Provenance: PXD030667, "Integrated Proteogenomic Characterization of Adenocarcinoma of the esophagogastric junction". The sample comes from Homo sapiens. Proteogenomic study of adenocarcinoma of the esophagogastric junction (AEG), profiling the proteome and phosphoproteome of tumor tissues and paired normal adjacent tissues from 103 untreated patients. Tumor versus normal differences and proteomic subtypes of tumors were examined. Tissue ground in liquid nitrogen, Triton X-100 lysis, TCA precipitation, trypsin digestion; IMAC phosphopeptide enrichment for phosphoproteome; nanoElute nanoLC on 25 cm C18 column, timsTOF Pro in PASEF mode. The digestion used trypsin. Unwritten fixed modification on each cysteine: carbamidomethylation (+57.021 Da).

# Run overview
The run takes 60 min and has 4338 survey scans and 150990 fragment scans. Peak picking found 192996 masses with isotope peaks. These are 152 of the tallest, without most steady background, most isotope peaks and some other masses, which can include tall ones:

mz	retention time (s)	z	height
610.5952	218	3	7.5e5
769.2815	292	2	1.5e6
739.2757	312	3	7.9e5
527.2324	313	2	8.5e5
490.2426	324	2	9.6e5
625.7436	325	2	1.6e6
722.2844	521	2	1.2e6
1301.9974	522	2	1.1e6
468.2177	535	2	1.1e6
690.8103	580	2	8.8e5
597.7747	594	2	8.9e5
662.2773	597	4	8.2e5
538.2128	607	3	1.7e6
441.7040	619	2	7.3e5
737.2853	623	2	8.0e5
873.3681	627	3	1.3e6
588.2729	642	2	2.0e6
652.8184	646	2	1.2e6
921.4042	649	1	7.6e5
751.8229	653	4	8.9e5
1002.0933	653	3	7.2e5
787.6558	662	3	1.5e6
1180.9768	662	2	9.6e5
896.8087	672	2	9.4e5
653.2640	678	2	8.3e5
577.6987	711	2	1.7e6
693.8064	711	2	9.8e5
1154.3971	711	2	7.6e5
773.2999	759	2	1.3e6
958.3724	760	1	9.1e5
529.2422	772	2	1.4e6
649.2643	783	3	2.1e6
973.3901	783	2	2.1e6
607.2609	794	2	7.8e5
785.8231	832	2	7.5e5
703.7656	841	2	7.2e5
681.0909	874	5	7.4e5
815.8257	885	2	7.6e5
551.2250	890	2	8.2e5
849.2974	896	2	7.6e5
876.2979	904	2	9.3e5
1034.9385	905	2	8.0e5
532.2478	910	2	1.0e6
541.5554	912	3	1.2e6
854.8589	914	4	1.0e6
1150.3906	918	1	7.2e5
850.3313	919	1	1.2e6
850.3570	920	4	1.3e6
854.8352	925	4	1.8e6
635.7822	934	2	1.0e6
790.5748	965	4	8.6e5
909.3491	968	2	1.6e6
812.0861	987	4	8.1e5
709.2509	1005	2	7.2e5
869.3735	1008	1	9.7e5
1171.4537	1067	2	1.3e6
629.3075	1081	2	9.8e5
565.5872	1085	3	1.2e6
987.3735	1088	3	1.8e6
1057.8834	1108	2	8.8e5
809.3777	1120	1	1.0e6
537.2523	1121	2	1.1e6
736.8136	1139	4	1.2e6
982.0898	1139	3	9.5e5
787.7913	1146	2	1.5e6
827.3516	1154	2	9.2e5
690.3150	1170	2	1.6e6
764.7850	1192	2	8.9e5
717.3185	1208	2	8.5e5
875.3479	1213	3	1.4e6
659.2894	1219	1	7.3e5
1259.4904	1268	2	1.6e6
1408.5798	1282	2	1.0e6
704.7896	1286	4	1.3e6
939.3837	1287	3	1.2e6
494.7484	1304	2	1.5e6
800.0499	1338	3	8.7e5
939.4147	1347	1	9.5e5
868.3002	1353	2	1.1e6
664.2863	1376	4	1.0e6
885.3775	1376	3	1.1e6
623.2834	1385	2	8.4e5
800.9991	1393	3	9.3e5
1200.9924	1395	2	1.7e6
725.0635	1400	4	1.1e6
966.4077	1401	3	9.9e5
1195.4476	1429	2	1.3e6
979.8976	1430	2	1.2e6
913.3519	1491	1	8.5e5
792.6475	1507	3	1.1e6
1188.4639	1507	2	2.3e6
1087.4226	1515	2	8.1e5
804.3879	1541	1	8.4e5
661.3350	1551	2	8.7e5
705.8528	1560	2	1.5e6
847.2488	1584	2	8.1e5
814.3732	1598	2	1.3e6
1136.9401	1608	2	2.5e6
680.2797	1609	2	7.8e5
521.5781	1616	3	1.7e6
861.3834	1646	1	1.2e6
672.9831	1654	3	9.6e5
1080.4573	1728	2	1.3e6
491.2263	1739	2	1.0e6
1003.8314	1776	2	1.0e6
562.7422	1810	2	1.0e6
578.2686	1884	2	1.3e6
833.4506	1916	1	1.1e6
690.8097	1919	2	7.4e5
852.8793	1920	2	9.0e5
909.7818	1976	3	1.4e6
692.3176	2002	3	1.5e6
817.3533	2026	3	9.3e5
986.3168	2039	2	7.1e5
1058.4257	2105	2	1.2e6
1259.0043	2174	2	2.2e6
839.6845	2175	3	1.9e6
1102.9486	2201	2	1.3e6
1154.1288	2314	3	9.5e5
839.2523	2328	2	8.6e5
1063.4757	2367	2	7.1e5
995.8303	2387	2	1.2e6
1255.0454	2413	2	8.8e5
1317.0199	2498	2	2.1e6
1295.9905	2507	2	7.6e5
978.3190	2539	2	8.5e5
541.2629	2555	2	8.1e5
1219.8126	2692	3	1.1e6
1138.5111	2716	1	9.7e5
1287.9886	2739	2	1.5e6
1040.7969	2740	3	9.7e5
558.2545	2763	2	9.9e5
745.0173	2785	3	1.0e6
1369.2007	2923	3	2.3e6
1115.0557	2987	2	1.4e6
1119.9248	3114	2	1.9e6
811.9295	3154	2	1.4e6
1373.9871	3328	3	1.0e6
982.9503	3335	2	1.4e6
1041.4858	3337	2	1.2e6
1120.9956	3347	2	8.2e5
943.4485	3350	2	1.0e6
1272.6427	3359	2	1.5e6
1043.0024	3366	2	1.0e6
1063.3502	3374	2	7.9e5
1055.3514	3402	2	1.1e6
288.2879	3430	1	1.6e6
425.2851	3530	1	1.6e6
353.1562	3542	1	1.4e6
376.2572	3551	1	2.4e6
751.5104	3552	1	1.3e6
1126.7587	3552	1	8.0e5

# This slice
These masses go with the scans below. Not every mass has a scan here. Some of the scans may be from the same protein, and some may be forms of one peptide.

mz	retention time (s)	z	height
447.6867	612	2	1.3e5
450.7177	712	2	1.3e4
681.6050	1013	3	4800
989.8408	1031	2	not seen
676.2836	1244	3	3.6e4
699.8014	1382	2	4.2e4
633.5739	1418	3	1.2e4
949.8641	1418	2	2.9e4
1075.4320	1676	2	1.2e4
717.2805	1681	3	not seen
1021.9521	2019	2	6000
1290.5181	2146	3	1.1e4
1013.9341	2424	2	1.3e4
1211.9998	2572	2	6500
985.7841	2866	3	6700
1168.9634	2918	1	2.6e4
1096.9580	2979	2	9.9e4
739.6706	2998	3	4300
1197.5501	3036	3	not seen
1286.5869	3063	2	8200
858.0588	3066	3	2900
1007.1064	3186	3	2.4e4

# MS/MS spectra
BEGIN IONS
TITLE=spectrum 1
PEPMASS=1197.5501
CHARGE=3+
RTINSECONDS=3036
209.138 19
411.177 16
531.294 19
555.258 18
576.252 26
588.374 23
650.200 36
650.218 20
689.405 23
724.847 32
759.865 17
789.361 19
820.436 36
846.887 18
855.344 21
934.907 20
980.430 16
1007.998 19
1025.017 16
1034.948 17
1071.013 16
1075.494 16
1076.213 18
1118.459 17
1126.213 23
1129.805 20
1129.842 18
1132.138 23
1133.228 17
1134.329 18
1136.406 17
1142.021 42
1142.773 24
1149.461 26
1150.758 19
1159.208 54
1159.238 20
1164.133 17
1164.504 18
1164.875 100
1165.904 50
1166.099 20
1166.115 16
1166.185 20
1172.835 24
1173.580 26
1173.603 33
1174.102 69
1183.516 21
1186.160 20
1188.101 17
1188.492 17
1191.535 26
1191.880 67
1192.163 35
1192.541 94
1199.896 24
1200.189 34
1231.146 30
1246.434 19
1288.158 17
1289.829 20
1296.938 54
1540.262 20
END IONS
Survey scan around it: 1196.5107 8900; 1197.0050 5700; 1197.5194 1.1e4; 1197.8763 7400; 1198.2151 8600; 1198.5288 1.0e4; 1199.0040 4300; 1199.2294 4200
Suggested sequence: unknown

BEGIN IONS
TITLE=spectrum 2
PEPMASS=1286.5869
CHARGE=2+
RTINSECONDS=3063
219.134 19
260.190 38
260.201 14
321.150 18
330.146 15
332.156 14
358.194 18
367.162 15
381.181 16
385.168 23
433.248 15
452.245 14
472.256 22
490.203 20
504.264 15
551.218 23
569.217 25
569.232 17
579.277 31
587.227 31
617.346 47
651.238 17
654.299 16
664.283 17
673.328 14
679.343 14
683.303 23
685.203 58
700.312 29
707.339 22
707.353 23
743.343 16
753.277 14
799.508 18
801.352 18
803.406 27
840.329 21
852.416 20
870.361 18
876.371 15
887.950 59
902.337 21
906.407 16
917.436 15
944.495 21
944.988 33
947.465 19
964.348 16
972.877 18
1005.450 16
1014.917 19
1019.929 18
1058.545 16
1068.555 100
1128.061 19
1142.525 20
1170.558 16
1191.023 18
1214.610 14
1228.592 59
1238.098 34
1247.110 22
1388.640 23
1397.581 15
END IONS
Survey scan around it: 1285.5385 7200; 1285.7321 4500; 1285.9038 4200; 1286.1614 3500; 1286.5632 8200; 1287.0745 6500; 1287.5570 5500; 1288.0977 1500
Suggested sequence: S(ph)DSSLDLPTVSGQHPPAADIEDLK
Estimated probability: 0.80
Could also be: SDSS(ph)LDLPTVSGQHPPAADIEDLK (0.05)
Assigned peaks (top candidate):
260.20,y2+
504.26,y4+
617.35,y5+
803.41,y7+
1068.56,y10+
887.95,y17++
944.50,y18++
1058.55,y20++
685.20,b6+
801.35,b15++
358.19,y3-NH3+
587.23,b6-H3PO4+
700.31,b7-H3PO4+
876.37,b17-H2O++

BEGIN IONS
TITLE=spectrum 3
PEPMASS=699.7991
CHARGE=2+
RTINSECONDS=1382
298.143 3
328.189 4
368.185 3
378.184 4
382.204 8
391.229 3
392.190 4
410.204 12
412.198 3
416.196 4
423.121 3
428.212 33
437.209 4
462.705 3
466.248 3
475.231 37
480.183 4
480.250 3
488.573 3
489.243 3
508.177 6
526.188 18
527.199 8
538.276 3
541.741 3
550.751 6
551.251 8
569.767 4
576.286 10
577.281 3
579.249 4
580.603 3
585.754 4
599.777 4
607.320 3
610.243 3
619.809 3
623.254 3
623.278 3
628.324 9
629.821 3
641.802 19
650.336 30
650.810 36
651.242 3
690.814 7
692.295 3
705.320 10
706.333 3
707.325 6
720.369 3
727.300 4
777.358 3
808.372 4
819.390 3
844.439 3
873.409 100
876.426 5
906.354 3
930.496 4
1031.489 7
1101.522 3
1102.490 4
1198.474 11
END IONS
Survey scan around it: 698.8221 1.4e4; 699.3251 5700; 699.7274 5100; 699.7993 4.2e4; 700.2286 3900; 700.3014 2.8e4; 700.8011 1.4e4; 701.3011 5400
Suggested sequence: SIS(ph)GTPAETPACK
Estimated probability: 0.95
Assigned peaks:
378.18,y3+
475.23,y4+
576.29,y5+
705.32,y6+
873.41,y8+
437.21,y8++
1031.49,y10+
1198.47,y11+
526.19,b5+
550.75,y11-H3PO4++
428.21,b5-H3PO4+
508.18,b5-H2O+
906.35,b9-H2O+
650.81,p-H3PO4++
551.25,y11-H3PO4++ isotope

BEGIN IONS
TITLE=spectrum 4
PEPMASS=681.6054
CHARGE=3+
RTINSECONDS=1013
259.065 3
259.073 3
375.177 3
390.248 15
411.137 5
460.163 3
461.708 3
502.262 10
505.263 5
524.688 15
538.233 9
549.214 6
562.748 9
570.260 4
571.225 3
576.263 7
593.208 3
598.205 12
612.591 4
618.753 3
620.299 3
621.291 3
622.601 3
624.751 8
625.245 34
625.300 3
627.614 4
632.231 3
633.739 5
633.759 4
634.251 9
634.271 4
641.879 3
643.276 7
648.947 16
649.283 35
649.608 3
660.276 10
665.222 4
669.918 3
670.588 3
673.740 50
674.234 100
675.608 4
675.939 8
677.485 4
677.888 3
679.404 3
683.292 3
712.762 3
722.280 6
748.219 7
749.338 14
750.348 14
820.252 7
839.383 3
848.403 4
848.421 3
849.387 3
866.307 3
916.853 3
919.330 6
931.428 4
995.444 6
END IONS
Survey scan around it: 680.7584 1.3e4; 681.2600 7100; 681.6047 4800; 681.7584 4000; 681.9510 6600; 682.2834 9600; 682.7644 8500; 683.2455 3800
Suggested sequence: HREDS(ph)DVEM(ox)VEDDSRK
Estimated probability: 0.99
Assigned peaks:
390.25,y3+
620.30,y5+
749.34,y6+
375.18,y6++
848.40,y7+
995.44,y8+
562.75,y9++
538.23,b4+
820.25,b6+
919.33,b7+
460.16,b7++
524.69,b8++
598.21,b9++
722.28,b6-H3PO4+
549.21,b9-H3PO4++
648.95,p-H3PO4+++
660.28,p-CH4SO+++
675.61,p-H2O+++
675.94,p-NH3+++
649.28,p-H3PO4+++ isotope

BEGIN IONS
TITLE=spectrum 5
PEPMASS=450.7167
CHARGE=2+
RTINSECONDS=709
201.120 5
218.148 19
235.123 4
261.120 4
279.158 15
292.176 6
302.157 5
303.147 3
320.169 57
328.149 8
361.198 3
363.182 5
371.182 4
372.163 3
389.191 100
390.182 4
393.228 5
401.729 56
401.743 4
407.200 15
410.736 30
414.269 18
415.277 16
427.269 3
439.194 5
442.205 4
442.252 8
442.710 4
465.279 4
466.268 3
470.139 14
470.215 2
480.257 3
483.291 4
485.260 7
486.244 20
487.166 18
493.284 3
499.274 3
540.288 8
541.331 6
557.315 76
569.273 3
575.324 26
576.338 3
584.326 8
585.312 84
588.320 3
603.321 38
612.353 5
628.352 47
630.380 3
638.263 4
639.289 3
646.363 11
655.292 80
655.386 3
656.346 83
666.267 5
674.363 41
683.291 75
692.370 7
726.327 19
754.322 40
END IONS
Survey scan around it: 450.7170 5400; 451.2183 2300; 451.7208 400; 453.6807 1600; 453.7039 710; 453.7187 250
Suggested sequence: RYS(ph)PVAK
Estimated probability: 0.99
Assigned peaks:
218.15,y2+
414.27,y4+
320.17,b2+
487.17,b3+
683.29,b5+
754.32,b6+
201.12,y2-NH3+
483.29,y5-H3PO4+
302.16,b2-H2O+
389.19,b3-H3PO4+
470.14,b3-NH3+
486.24,b4-H3PO4+
585.31,b5-H3PO4+
656.35,b6-H3PO4+
292.18,a2+
655.29,a5+
726.33,a6+
401.73,p-H3PO4++
442.21,p-NH3++
442.71,p-NH3++ isotope

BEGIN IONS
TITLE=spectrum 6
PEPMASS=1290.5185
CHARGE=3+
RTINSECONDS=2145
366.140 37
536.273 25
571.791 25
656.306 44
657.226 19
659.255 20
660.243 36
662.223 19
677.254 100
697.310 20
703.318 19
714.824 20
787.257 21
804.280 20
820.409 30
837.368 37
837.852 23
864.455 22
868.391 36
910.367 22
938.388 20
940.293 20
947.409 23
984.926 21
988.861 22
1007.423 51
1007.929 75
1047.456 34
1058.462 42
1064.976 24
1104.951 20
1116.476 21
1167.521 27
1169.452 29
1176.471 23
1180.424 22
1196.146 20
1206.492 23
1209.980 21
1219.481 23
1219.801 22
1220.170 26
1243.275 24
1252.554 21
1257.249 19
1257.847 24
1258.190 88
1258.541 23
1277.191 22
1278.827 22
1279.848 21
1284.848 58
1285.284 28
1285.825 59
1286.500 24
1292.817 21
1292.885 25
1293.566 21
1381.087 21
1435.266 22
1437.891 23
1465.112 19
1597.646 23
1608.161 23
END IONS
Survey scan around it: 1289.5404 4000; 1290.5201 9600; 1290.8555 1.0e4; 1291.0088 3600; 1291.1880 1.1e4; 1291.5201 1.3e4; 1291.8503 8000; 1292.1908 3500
Suggested sequence: SQEATCPS(ph)PASSGASQETPNECSDDFGEFQSEKPK
Estimated probability: 0.40
Could also be: S(ph)QEATCPSPASSGASQETPNECSDDFGEFQSEKPK (0.10)
Assigned peaks (top candidate):
656.31,y11++
837.37,y14++
1007.42,y17++
1381.09,y25++
1465.11,y27++
677.25,b6+
659.26,b6-H2O+
1257.85,p-H3PO4+++
1284.85,p-NH3+++
1007.93,y17++ isotope
1258.19,p-H3PO4+++ isotope

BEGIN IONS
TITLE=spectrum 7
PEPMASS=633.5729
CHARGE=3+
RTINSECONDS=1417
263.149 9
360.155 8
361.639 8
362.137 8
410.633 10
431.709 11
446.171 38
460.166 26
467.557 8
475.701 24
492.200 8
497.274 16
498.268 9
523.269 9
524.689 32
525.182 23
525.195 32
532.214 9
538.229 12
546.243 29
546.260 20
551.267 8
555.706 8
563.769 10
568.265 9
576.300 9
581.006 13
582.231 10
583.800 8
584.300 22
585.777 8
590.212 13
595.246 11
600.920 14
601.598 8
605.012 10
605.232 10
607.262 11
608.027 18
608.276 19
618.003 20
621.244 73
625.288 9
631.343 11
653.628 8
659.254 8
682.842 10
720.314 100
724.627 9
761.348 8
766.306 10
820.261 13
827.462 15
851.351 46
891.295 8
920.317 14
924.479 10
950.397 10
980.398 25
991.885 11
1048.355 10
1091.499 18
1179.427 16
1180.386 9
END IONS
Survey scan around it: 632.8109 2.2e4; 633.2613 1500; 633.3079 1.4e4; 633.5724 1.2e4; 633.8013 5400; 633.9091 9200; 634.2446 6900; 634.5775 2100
Compared with scan 4, this peptide measures about 144.10 Da lighter. Recurring here: that scan's b4+, b6+, b7++ and b8++. Shifted by that mass: that scan's y8+ to 851.35 (y7+ here).
Suggested sequence: HREDS(ph)DVEMVEDDSR
Estimated probability: 0.99
Assigned peaks:
492.20,y4+
621.24,y5+
720.31,y6+
851.35,y7+
980.40,y8+
538.23,b4+
820.26,b6+
410.63,b6++
460.17,b7++
1048.36,b8+
524.69,b8++
1179.43,b9+
590.21,b9++
360.16,y3-NH3+
607.26,b5-H3PO4+
950.40,b8-H3PO4+
475.70,b8-H3PO4++
600.92,p-H3PO4+++
525.20,b8++ isotope

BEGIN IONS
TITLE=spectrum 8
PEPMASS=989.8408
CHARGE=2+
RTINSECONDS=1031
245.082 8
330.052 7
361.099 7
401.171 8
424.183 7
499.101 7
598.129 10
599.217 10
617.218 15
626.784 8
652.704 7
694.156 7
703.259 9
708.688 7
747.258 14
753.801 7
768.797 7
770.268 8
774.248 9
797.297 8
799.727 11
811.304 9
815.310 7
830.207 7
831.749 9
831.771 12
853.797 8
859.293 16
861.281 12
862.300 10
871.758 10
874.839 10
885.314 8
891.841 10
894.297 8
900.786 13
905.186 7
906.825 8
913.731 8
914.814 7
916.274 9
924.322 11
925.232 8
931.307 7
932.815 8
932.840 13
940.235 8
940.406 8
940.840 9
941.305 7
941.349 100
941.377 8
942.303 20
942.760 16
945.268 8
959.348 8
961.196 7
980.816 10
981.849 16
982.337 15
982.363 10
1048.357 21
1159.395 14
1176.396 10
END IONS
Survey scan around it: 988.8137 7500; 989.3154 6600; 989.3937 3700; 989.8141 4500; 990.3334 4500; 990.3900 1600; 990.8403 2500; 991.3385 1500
Suggested sequence: HREDS(ph)DVEMVEDDS(ph)R
Estimated probability: 0.60
Assigned peaks:
931.31,y7+
1048.36,b8+
853.80,b14-H3PO4++

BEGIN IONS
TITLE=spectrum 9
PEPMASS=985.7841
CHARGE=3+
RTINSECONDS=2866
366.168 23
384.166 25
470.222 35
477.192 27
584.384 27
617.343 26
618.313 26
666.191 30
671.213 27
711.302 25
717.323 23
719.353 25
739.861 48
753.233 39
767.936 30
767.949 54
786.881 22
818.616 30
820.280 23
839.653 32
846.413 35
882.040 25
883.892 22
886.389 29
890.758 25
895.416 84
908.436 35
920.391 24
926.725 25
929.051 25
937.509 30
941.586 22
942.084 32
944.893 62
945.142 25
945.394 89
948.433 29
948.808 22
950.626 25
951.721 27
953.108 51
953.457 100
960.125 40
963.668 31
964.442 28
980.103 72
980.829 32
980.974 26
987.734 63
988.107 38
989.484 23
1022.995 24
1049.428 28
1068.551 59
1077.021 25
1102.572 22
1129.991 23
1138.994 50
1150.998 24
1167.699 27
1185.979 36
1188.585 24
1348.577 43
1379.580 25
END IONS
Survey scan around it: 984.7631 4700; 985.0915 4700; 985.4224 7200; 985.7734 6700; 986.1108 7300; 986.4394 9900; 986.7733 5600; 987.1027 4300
Suggested sequence: HVM(ox)S(ph)DSSLDLPTVSGQHPPAADIEDLK
Estimated probability: 0.70
Could also be: HVM(ox)SDS(ph)SLDLPTVSGQHPPAADIEDLK (0.10); HVM(ox)SDSS(ph)LDLPTVSGQHPPAADIEDLK (0.05)
Assigned peaks (top candidate):
617.34,y5+
1068.55,y10+
384.17,b3+
666.19,b5+
753.23,b6+
1379.58,b12+
1348.58,b25++
1188.59,y11-NH3+
895.42,b17-H3PO4++
953.11,p-H3PO4+++
964.44,p-CH4SO+++
980.10,p-NH3+++

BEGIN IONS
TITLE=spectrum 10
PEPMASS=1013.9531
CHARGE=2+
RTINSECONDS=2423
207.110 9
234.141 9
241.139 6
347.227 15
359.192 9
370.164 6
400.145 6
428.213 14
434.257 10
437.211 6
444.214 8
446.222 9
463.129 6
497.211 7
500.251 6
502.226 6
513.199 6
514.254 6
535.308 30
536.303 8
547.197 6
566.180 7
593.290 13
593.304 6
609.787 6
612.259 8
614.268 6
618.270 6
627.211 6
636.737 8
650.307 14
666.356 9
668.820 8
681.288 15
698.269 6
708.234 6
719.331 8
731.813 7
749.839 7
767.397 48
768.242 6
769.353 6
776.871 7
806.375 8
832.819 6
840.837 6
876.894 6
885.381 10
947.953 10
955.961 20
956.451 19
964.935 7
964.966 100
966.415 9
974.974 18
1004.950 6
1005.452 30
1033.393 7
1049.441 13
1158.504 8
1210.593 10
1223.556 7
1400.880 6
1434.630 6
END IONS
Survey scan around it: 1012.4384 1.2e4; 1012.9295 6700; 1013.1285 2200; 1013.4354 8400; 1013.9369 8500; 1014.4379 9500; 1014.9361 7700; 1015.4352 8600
Suggested sequence: KETSFGS(ph)SENITMTSLSK
Estimated probability: 0.95
Assigned peaks:
234.14,y2+
347.23,y3+
434.26,y4+
535.31,y5+
666.36,y6+
767.40,y7+
1210.59,y11+
1434.63,y13+
885.38,y16++
359.19,b3+
446.22,b4+
593.29,b5+
650.31,b6+
1033.39,b9+
681.29,b12++
840.84,b15++
668.82,y13-H3PO4++
428.21,b4-H2O+
719.33,b7-H3PO4+
806.38,b8-H3PO4+
1049.44,b10-H3PO4+
964.97,p-H3PO4++
1004.95,p-H2O++
1005.45,p-NH3++

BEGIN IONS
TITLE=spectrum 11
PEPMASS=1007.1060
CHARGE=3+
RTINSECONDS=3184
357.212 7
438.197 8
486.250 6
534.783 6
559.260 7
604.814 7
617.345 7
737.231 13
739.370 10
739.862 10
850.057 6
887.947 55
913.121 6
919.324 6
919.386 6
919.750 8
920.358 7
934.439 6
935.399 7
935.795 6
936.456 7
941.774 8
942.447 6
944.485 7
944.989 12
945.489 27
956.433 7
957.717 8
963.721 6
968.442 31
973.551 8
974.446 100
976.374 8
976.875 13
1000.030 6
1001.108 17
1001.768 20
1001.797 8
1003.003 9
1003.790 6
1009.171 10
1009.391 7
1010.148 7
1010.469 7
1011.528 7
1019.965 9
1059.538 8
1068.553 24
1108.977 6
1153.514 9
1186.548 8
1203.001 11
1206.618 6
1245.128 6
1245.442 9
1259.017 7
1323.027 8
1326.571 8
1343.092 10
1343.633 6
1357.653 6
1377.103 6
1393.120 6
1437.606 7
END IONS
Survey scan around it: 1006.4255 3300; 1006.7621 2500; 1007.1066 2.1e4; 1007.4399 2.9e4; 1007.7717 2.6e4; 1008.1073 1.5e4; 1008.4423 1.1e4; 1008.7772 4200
Suggested sequence: HVMS(ph)DSS(ph)LDLPTVSGQHPPAADIEDLK
Estimated probability: 0.50
Could also be: HVMSDS(ph)S(ph)LDLPTVSGQHPPAADIEDLK (0.30); HVMS(ph)DS(ph)SLDLPTVSGQHPPAADIEDLK (0.05)
Assigned peaks (top candidate):
617.35,y5+
486.25,y9++
1068.55,y10+
534.78,y10++
739.37,y14++
887.95,y17++
944.49,y18++
1326.57,y24++
737.23,b6+
1245.44,b10+
976.37,b17++
1108.98,b20++
1323.03,b24++
357.21,y3-H2O+
1343.09,y25-H3PO4++
919.32,b8-H3PO4+
974.45,p-H3PO4+++
1001.11,p-H2O+++
944.99,y18++ isotope
976.88,b17++ isotope

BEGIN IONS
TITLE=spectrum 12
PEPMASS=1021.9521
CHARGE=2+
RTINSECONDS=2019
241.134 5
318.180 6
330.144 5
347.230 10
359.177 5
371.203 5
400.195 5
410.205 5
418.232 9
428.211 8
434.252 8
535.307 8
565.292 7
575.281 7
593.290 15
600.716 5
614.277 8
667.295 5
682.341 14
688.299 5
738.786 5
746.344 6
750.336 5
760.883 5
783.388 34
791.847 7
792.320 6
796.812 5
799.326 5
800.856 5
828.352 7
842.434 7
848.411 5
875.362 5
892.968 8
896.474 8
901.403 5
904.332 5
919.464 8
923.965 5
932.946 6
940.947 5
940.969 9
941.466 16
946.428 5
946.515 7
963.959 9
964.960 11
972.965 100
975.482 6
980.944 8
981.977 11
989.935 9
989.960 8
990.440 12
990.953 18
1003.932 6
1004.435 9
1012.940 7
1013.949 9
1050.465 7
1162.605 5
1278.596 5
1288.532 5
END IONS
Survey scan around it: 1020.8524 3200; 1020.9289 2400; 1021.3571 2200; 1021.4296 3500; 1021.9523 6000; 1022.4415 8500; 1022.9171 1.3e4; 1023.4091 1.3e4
Suggested sequence: KETSFGSS(ph)ENITM(ox)TSLSK
Estimated probability: 0.50
Could also be: KETSFGS(ph)SENITM(ox)TSLSK (0.35)
Assigned peaks (top candidate):
347.23,y3+
535.31,y5+
682.34,y6+
783.39,y7+
896.47,y8+
593.29,b5+
904.33,b8+
946.52,y9-CH4SO+
1288.53,y11-H2O+
688.30,y12-H2O++
428.21,b4-H2O+
575.28,b5-H2O+
796.81,b14-NH3++
565.29,a5+
972.97,p-H3PO4++
1012.94,p-H2O++

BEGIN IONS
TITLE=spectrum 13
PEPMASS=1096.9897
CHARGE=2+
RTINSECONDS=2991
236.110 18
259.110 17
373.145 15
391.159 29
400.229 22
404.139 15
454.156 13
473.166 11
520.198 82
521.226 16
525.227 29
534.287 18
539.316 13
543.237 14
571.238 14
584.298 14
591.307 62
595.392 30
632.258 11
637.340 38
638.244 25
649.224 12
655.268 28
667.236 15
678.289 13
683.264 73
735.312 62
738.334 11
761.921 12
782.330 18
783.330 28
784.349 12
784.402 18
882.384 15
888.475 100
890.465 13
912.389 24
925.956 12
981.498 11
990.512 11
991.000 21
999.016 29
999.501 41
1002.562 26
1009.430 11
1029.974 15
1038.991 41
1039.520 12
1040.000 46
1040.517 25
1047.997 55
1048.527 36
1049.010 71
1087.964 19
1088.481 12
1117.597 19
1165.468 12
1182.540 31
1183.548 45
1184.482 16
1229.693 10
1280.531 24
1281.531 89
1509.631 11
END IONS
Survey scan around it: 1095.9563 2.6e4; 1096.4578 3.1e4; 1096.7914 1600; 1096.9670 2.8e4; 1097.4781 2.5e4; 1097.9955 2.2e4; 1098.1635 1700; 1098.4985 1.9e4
Suggested sequence: EDS(ph)ASVKS(ph)LDLPSIGGSSVGK
Estimated probability: 0.50
Could also be: EDSAS(ph)VKS(ph)LDLPSIGGSSVGK (0.40)
Assigned peaks (top candidate):
534.29,y6+
591.31,y7+
888.48,y10+
1229.69,y13+
925.96,y19-H3PO4++
571.24,b6-H3PO4+
1048.00,p-H3PO4++
1087.96,p-H2O++
1088.48,p-NH3++

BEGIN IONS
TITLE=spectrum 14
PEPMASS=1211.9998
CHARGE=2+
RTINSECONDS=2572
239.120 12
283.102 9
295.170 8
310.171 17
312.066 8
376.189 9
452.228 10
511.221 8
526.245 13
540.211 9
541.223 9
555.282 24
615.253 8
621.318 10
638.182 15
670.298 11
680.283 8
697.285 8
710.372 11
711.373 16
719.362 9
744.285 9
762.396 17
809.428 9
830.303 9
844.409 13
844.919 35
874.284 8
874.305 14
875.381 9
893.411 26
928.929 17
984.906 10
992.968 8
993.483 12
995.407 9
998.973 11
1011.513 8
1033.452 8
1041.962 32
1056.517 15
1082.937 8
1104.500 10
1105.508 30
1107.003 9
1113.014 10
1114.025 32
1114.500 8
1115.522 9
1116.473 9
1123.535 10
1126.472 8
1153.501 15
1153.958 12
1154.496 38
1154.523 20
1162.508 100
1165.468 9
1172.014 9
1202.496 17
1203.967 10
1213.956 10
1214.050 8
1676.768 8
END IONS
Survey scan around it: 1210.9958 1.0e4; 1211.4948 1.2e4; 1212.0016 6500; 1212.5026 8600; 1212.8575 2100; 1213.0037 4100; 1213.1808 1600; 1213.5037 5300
Suggested sequence: unknown

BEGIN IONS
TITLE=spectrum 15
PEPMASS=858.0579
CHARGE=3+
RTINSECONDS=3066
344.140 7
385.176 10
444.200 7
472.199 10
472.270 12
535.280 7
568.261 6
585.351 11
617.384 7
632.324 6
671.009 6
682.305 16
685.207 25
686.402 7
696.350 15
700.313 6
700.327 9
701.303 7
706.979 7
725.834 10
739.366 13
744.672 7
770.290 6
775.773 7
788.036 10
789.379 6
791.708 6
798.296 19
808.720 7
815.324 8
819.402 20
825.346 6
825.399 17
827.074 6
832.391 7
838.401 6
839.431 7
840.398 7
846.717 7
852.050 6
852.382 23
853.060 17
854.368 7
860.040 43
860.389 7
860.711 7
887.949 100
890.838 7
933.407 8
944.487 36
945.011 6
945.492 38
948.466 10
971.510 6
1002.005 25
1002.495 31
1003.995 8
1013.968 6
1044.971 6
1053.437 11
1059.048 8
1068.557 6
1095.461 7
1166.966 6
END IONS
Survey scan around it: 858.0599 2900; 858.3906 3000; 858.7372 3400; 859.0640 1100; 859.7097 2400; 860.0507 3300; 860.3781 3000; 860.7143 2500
Suggested sequence: S(ph)DSSLDLPTVSGQHPPAADIEDLK
Estimated probability: 0.45
Could also be: SDSS(ph)LDLPTVSGQHPPAADIEDLK (0.20); SDS(ph)SLDLPTVSGQHPPAADIEDLK (0.20)
Assigned peaks (top candidate):
971.51,y9+
1068.56,y10+
739.37,y14++
839.43,y16++
887.95,y17++
944.49,y18++
1002.01,y19++
685.21,b6+
798.30,b7+
1095.46,b10+
472.20,b5-H3PO4+
700.31,b7-H3PO4+
825.40,p-H3PO4+++
852.05,p-H2O+++
852.38,p-NH3+++

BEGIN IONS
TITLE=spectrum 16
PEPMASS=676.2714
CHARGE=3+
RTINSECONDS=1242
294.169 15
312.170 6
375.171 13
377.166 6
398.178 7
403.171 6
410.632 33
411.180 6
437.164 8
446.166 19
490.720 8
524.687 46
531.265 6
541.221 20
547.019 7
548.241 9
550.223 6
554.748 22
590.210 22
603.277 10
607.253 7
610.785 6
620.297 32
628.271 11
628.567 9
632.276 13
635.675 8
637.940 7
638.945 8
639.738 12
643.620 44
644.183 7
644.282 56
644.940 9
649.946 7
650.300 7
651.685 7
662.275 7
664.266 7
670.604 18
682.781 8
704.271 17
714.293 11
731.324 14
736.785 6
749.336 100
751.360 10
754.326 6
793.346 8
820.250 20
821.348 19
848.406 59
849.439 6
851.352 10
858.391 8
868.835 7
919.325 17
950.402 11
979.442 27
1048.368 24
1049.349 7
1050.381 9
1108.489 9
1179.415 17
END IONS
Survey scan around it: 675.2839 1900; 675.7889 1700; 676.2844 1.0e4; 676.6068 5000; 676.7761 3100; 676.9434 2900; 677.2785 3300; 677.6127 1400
Against scan 4, this peptide measures about 16.00 Da lighter. The peaks in common include scan 4's b6+, b7+, b8++, y5+, y6+, y6++ and y7+. Moved by the same mass, divided by the ion's charge: that scan's b9++ to 590.21, y8+ to 979.44, y9++ to 554.75.
Suggested sequence: HREDS(ph)DVEMVEDDSRK
Estimated probability: 0.99
Assigned peaks:
620.30,y5+
749.34,y6+
375.17,y6++
848.41,y7+
979.44,y8+
1108.49,y9+
554.75,y9++
294.17,b2+
820.25,b6+
410.63,b6++
919.33,b7+
1048.37,b8+
524.69,b8++
1179.42,b9+
590.21,b9++
639.74,b10++
704.27,b11++
603.28,y5-NH3+
731.32,y6-H2O+
736.79,y12-NH3++
607.25,b5-H3PO4+
821.35,b7-H3PO4+
411.18,b7-H3PO4++
950.40,b8-H3PO4+
541.22,b9-H3PO4++
643.62,p-H3PO4+++
670.60,p-NH3+++

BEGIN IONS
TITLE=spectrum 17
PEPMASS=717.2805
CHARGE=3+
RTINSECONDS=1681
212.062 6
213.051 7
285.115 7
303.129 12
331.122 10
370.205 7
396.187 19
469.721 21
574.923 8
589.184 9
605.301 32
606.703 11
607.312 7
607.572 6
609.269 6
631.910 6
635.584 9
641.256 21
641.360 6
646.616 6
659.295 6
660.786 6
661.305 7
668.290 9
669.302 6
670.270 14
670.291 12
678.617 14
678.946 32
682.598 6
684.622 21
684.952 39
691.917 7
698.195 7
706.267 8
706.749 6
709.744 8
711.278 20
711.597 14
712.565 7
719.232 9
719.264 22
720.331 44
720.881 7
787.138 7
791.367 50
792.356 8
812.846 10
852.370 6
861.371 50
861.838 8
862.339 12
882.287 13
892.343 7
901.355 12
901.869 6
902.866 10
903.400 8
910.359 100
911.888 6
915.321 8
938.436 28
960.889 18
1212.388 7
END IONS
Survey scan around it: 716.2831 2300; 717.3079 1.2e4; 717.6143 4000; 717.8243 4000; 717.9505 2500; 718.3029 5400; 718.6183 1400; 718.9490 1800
Suggested sequence: DNTPSGKS(ph)DDDFADFHSSK
Estimated probability: 0.60
Could also be: DNTPS(ph)GKSDDDFADFHSSK (0.30)
Assigned peaks (top candidate):
605.30,y5+
720.33,y6+
791.37,y7+
396.19,y7++
938.44,y8+
469.72,y8++
861.84,y15++
910.36,y16++
960.89,y17++
331.12,b3+
1212.39,b11+
606.70,b11++
915.32,b16++
812.85,y15-H3PO4++
861.37,y16-H3PO4++
901.36,y16-H2O++
911.89,y17-H3PO4++
213.05,b2-NH3+
706.75,b13-H2O++
303.13,a3+
684.62,p-H3PO4+++
711.28,p-H2O+++
711.60,p-NH3+++
370.21,internal-PSGK
684.95,p-H3PO4+++ isotope
862.34,y15++ isotope

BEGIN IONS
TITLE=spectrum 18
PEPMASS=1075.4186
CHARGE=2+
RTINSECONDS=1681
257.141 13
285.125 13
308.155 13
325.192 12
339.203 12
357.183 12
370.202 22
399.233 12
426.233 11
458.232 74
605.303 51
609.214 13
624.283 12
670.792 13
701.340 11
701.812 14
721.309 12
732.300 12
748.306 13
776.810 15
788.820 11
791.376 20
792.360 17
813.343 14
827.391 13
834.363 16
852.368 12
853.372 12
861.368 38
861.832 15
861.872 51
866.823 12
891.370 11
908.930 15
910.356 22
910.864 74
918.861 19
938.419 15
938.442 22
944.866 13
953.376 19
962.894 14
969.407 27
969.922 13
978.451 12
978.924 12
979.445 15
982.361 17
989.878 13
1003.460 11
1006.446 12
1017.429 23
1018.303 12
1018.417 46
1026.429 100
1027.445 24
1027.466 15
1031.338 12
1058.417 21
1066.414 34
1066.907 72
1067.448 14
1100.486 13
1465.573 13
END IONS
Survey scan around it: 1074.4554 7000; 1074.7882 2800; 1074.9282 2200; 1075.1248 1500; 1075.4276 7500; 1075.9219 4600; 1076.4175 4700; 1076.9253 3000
Suggested sequence: DNTPSGKS(ph)DDDFADFHSSK
Estimated probability: 0.60
Could also be: DNTPS(ph)GKSDDDFADFHSSK (0.30)
Assigned peaks (top candidate):
458.23,y4+
605.30,y5+
791.38,y7+
938.44,y8+
861.83,y15++
910.36,y16++
982.36,b9+
861.37,y16-H3PO4++
953.38,b18-H3PO4++
1026.43,p-H3PO4++
1066.41,p-H2O++
1066.91,p-NH3++
861.87,y16-H3PO4++ isotope

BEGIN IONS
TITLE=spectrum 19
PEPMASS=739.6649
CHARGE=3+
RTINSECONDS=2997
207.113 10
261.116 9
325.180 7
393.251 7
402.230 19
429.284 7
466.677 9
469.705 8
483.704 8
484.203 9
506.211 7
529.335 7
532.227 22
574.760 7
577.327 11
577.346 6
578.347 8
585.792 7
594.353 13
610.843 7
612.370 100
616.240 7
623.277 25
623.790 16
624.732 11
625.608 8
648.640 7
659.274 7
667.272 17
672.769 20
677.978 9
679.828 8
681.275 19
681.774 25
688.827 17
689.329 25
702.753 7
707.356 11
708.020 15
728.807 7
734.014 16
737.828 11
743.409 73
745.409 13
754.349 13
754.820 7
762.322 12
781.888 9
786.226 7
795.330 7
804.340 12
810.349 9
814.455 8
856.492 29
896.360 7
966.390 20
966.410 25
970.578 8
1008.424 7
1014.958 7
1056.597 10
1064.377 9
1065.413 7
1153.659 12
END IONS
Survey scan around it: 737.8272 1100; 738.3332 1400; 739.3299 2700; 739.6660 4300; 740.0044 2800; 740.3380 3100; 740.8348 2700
Suggested sequence: TSNS(ph)QHGNSAPSLLMPLPGTK
Estimated probability: 0.25
Could also be: TSNSQHGNS(ph)APSLLMPLPGTK (0.25); TS(ph)NSQHGNSAPSLLMPLPGTK (0.20); T(ph)SNSQHGNSAPSLLMPLPGTK (0.15)
Assigned peaks (top candidate):
402.23,y4+
612.37,y6+
743.41,y7+
856.49,y8+
1056.60,y10+
1153.66,y11+
577.33,y11++
1064.38,b10+
624.73,b12++
681.28,b13++
594.35,y6-H2O+
966.41,b10-H3PO4+
483.70,b10-H3PO4++
532.23,b11-H3PO4++
672.77,b13-NH3++
688.83,b14-H3PO4++
728.81,b14-H2O++
754.35,b15-H3PO4++
734.01,p-NH3+++
484.20,b10-H3PO4++ isotope
681.77,b13++ isotope
689.33,b14-H3PO4++ isotope

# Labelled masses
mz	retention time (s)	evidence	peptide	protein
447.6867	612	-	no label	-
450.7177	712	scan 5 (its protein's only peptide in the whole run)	RYS(ph)PVAK	DLG4 (rests on one peptide)
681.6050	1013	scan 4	HREDS(ph)DVEM(ox)VEDDSRK	MLH1
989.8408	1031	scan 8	HREDS(ph)DVEMVEDDS(ph)R (uncertain)	MLH1, if the peptide is right
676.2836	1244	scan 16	HREDS(ph)DVEMVEDDSRK	MLH1
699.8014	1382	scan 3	SIS(ph)GTPAETPACK	HECTD4
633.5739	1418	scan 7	HREDS(ph)DVEMVEDDSR	MLH1
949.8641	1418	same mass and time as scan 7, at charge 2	HREDS(ph)DVEMVEDDSR	MLH1
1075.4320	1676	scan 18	DNTPSGKS(ph)DDDFADFHSSK (site uncertain)	SYNRG
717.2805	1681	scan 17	DNTPSGKS(ph)DDDFADFHSSK (site uncertain)	SYNRG
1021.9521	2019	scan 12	KETSFGSS(ph)ENITM(ox)TSLSK (site uncertain)	SYNRG
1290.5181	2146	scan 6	SQEATCPS(ph)PASSGASQETPNECSDDFGEFQSEKPK (only a guess)	SYNRG, if the peptide is right
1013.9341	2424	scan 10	KETSFGS(ph)SENITMTSLSK	SYNRG
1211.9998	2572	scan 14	no label	-
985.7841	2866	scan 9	HVM(ox)S(ph)DSSLDLPTVSGQHPPAADIEDLK (site uncertain)	SYNRG
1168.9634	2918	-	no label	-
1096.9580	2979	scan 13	EDS(ph)ASVKS(ph)LDLPSIGGSSVGK (site uncertain)	SYNRG
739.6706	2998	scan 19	TSNS(ph)QHGNSAPSLLMPLPGTK (site uncertain)	SYNRG
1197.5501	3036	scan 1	no label	-
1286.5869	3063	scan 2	S(ph)DSSLDLPTVSGQHPPAADIEDLK (site uncertain)	SYNRG
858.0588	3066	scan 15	S(ph)DSSLDLPTVSGQHPPAADIEDLK (site uncertain)	SYNRG
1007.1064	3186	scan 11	HVMS(ph)DSS(ph)LDLPTVSGQHPPAADIEDLK (site uncertain)	SYNRG

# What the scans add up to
- Scans 2, 9, 10, 11, 12, 13, 15, 17, 18 and 19: 6 peptides of Synergin gamma (SYNRG, Q9UMZ2). These scans cover residues 486-506, 765-783, 805-825, 849-875 and 929-946 of its 1314 residues. Scan 6 may belong here too.
- Scans 4, 7 and 16: 2 peptides of DNA mismatch repair protein Mlh1 (MLH1, P40692). These scans cover residues 473-488 of its 756 residues. Scan 8 may belong here too.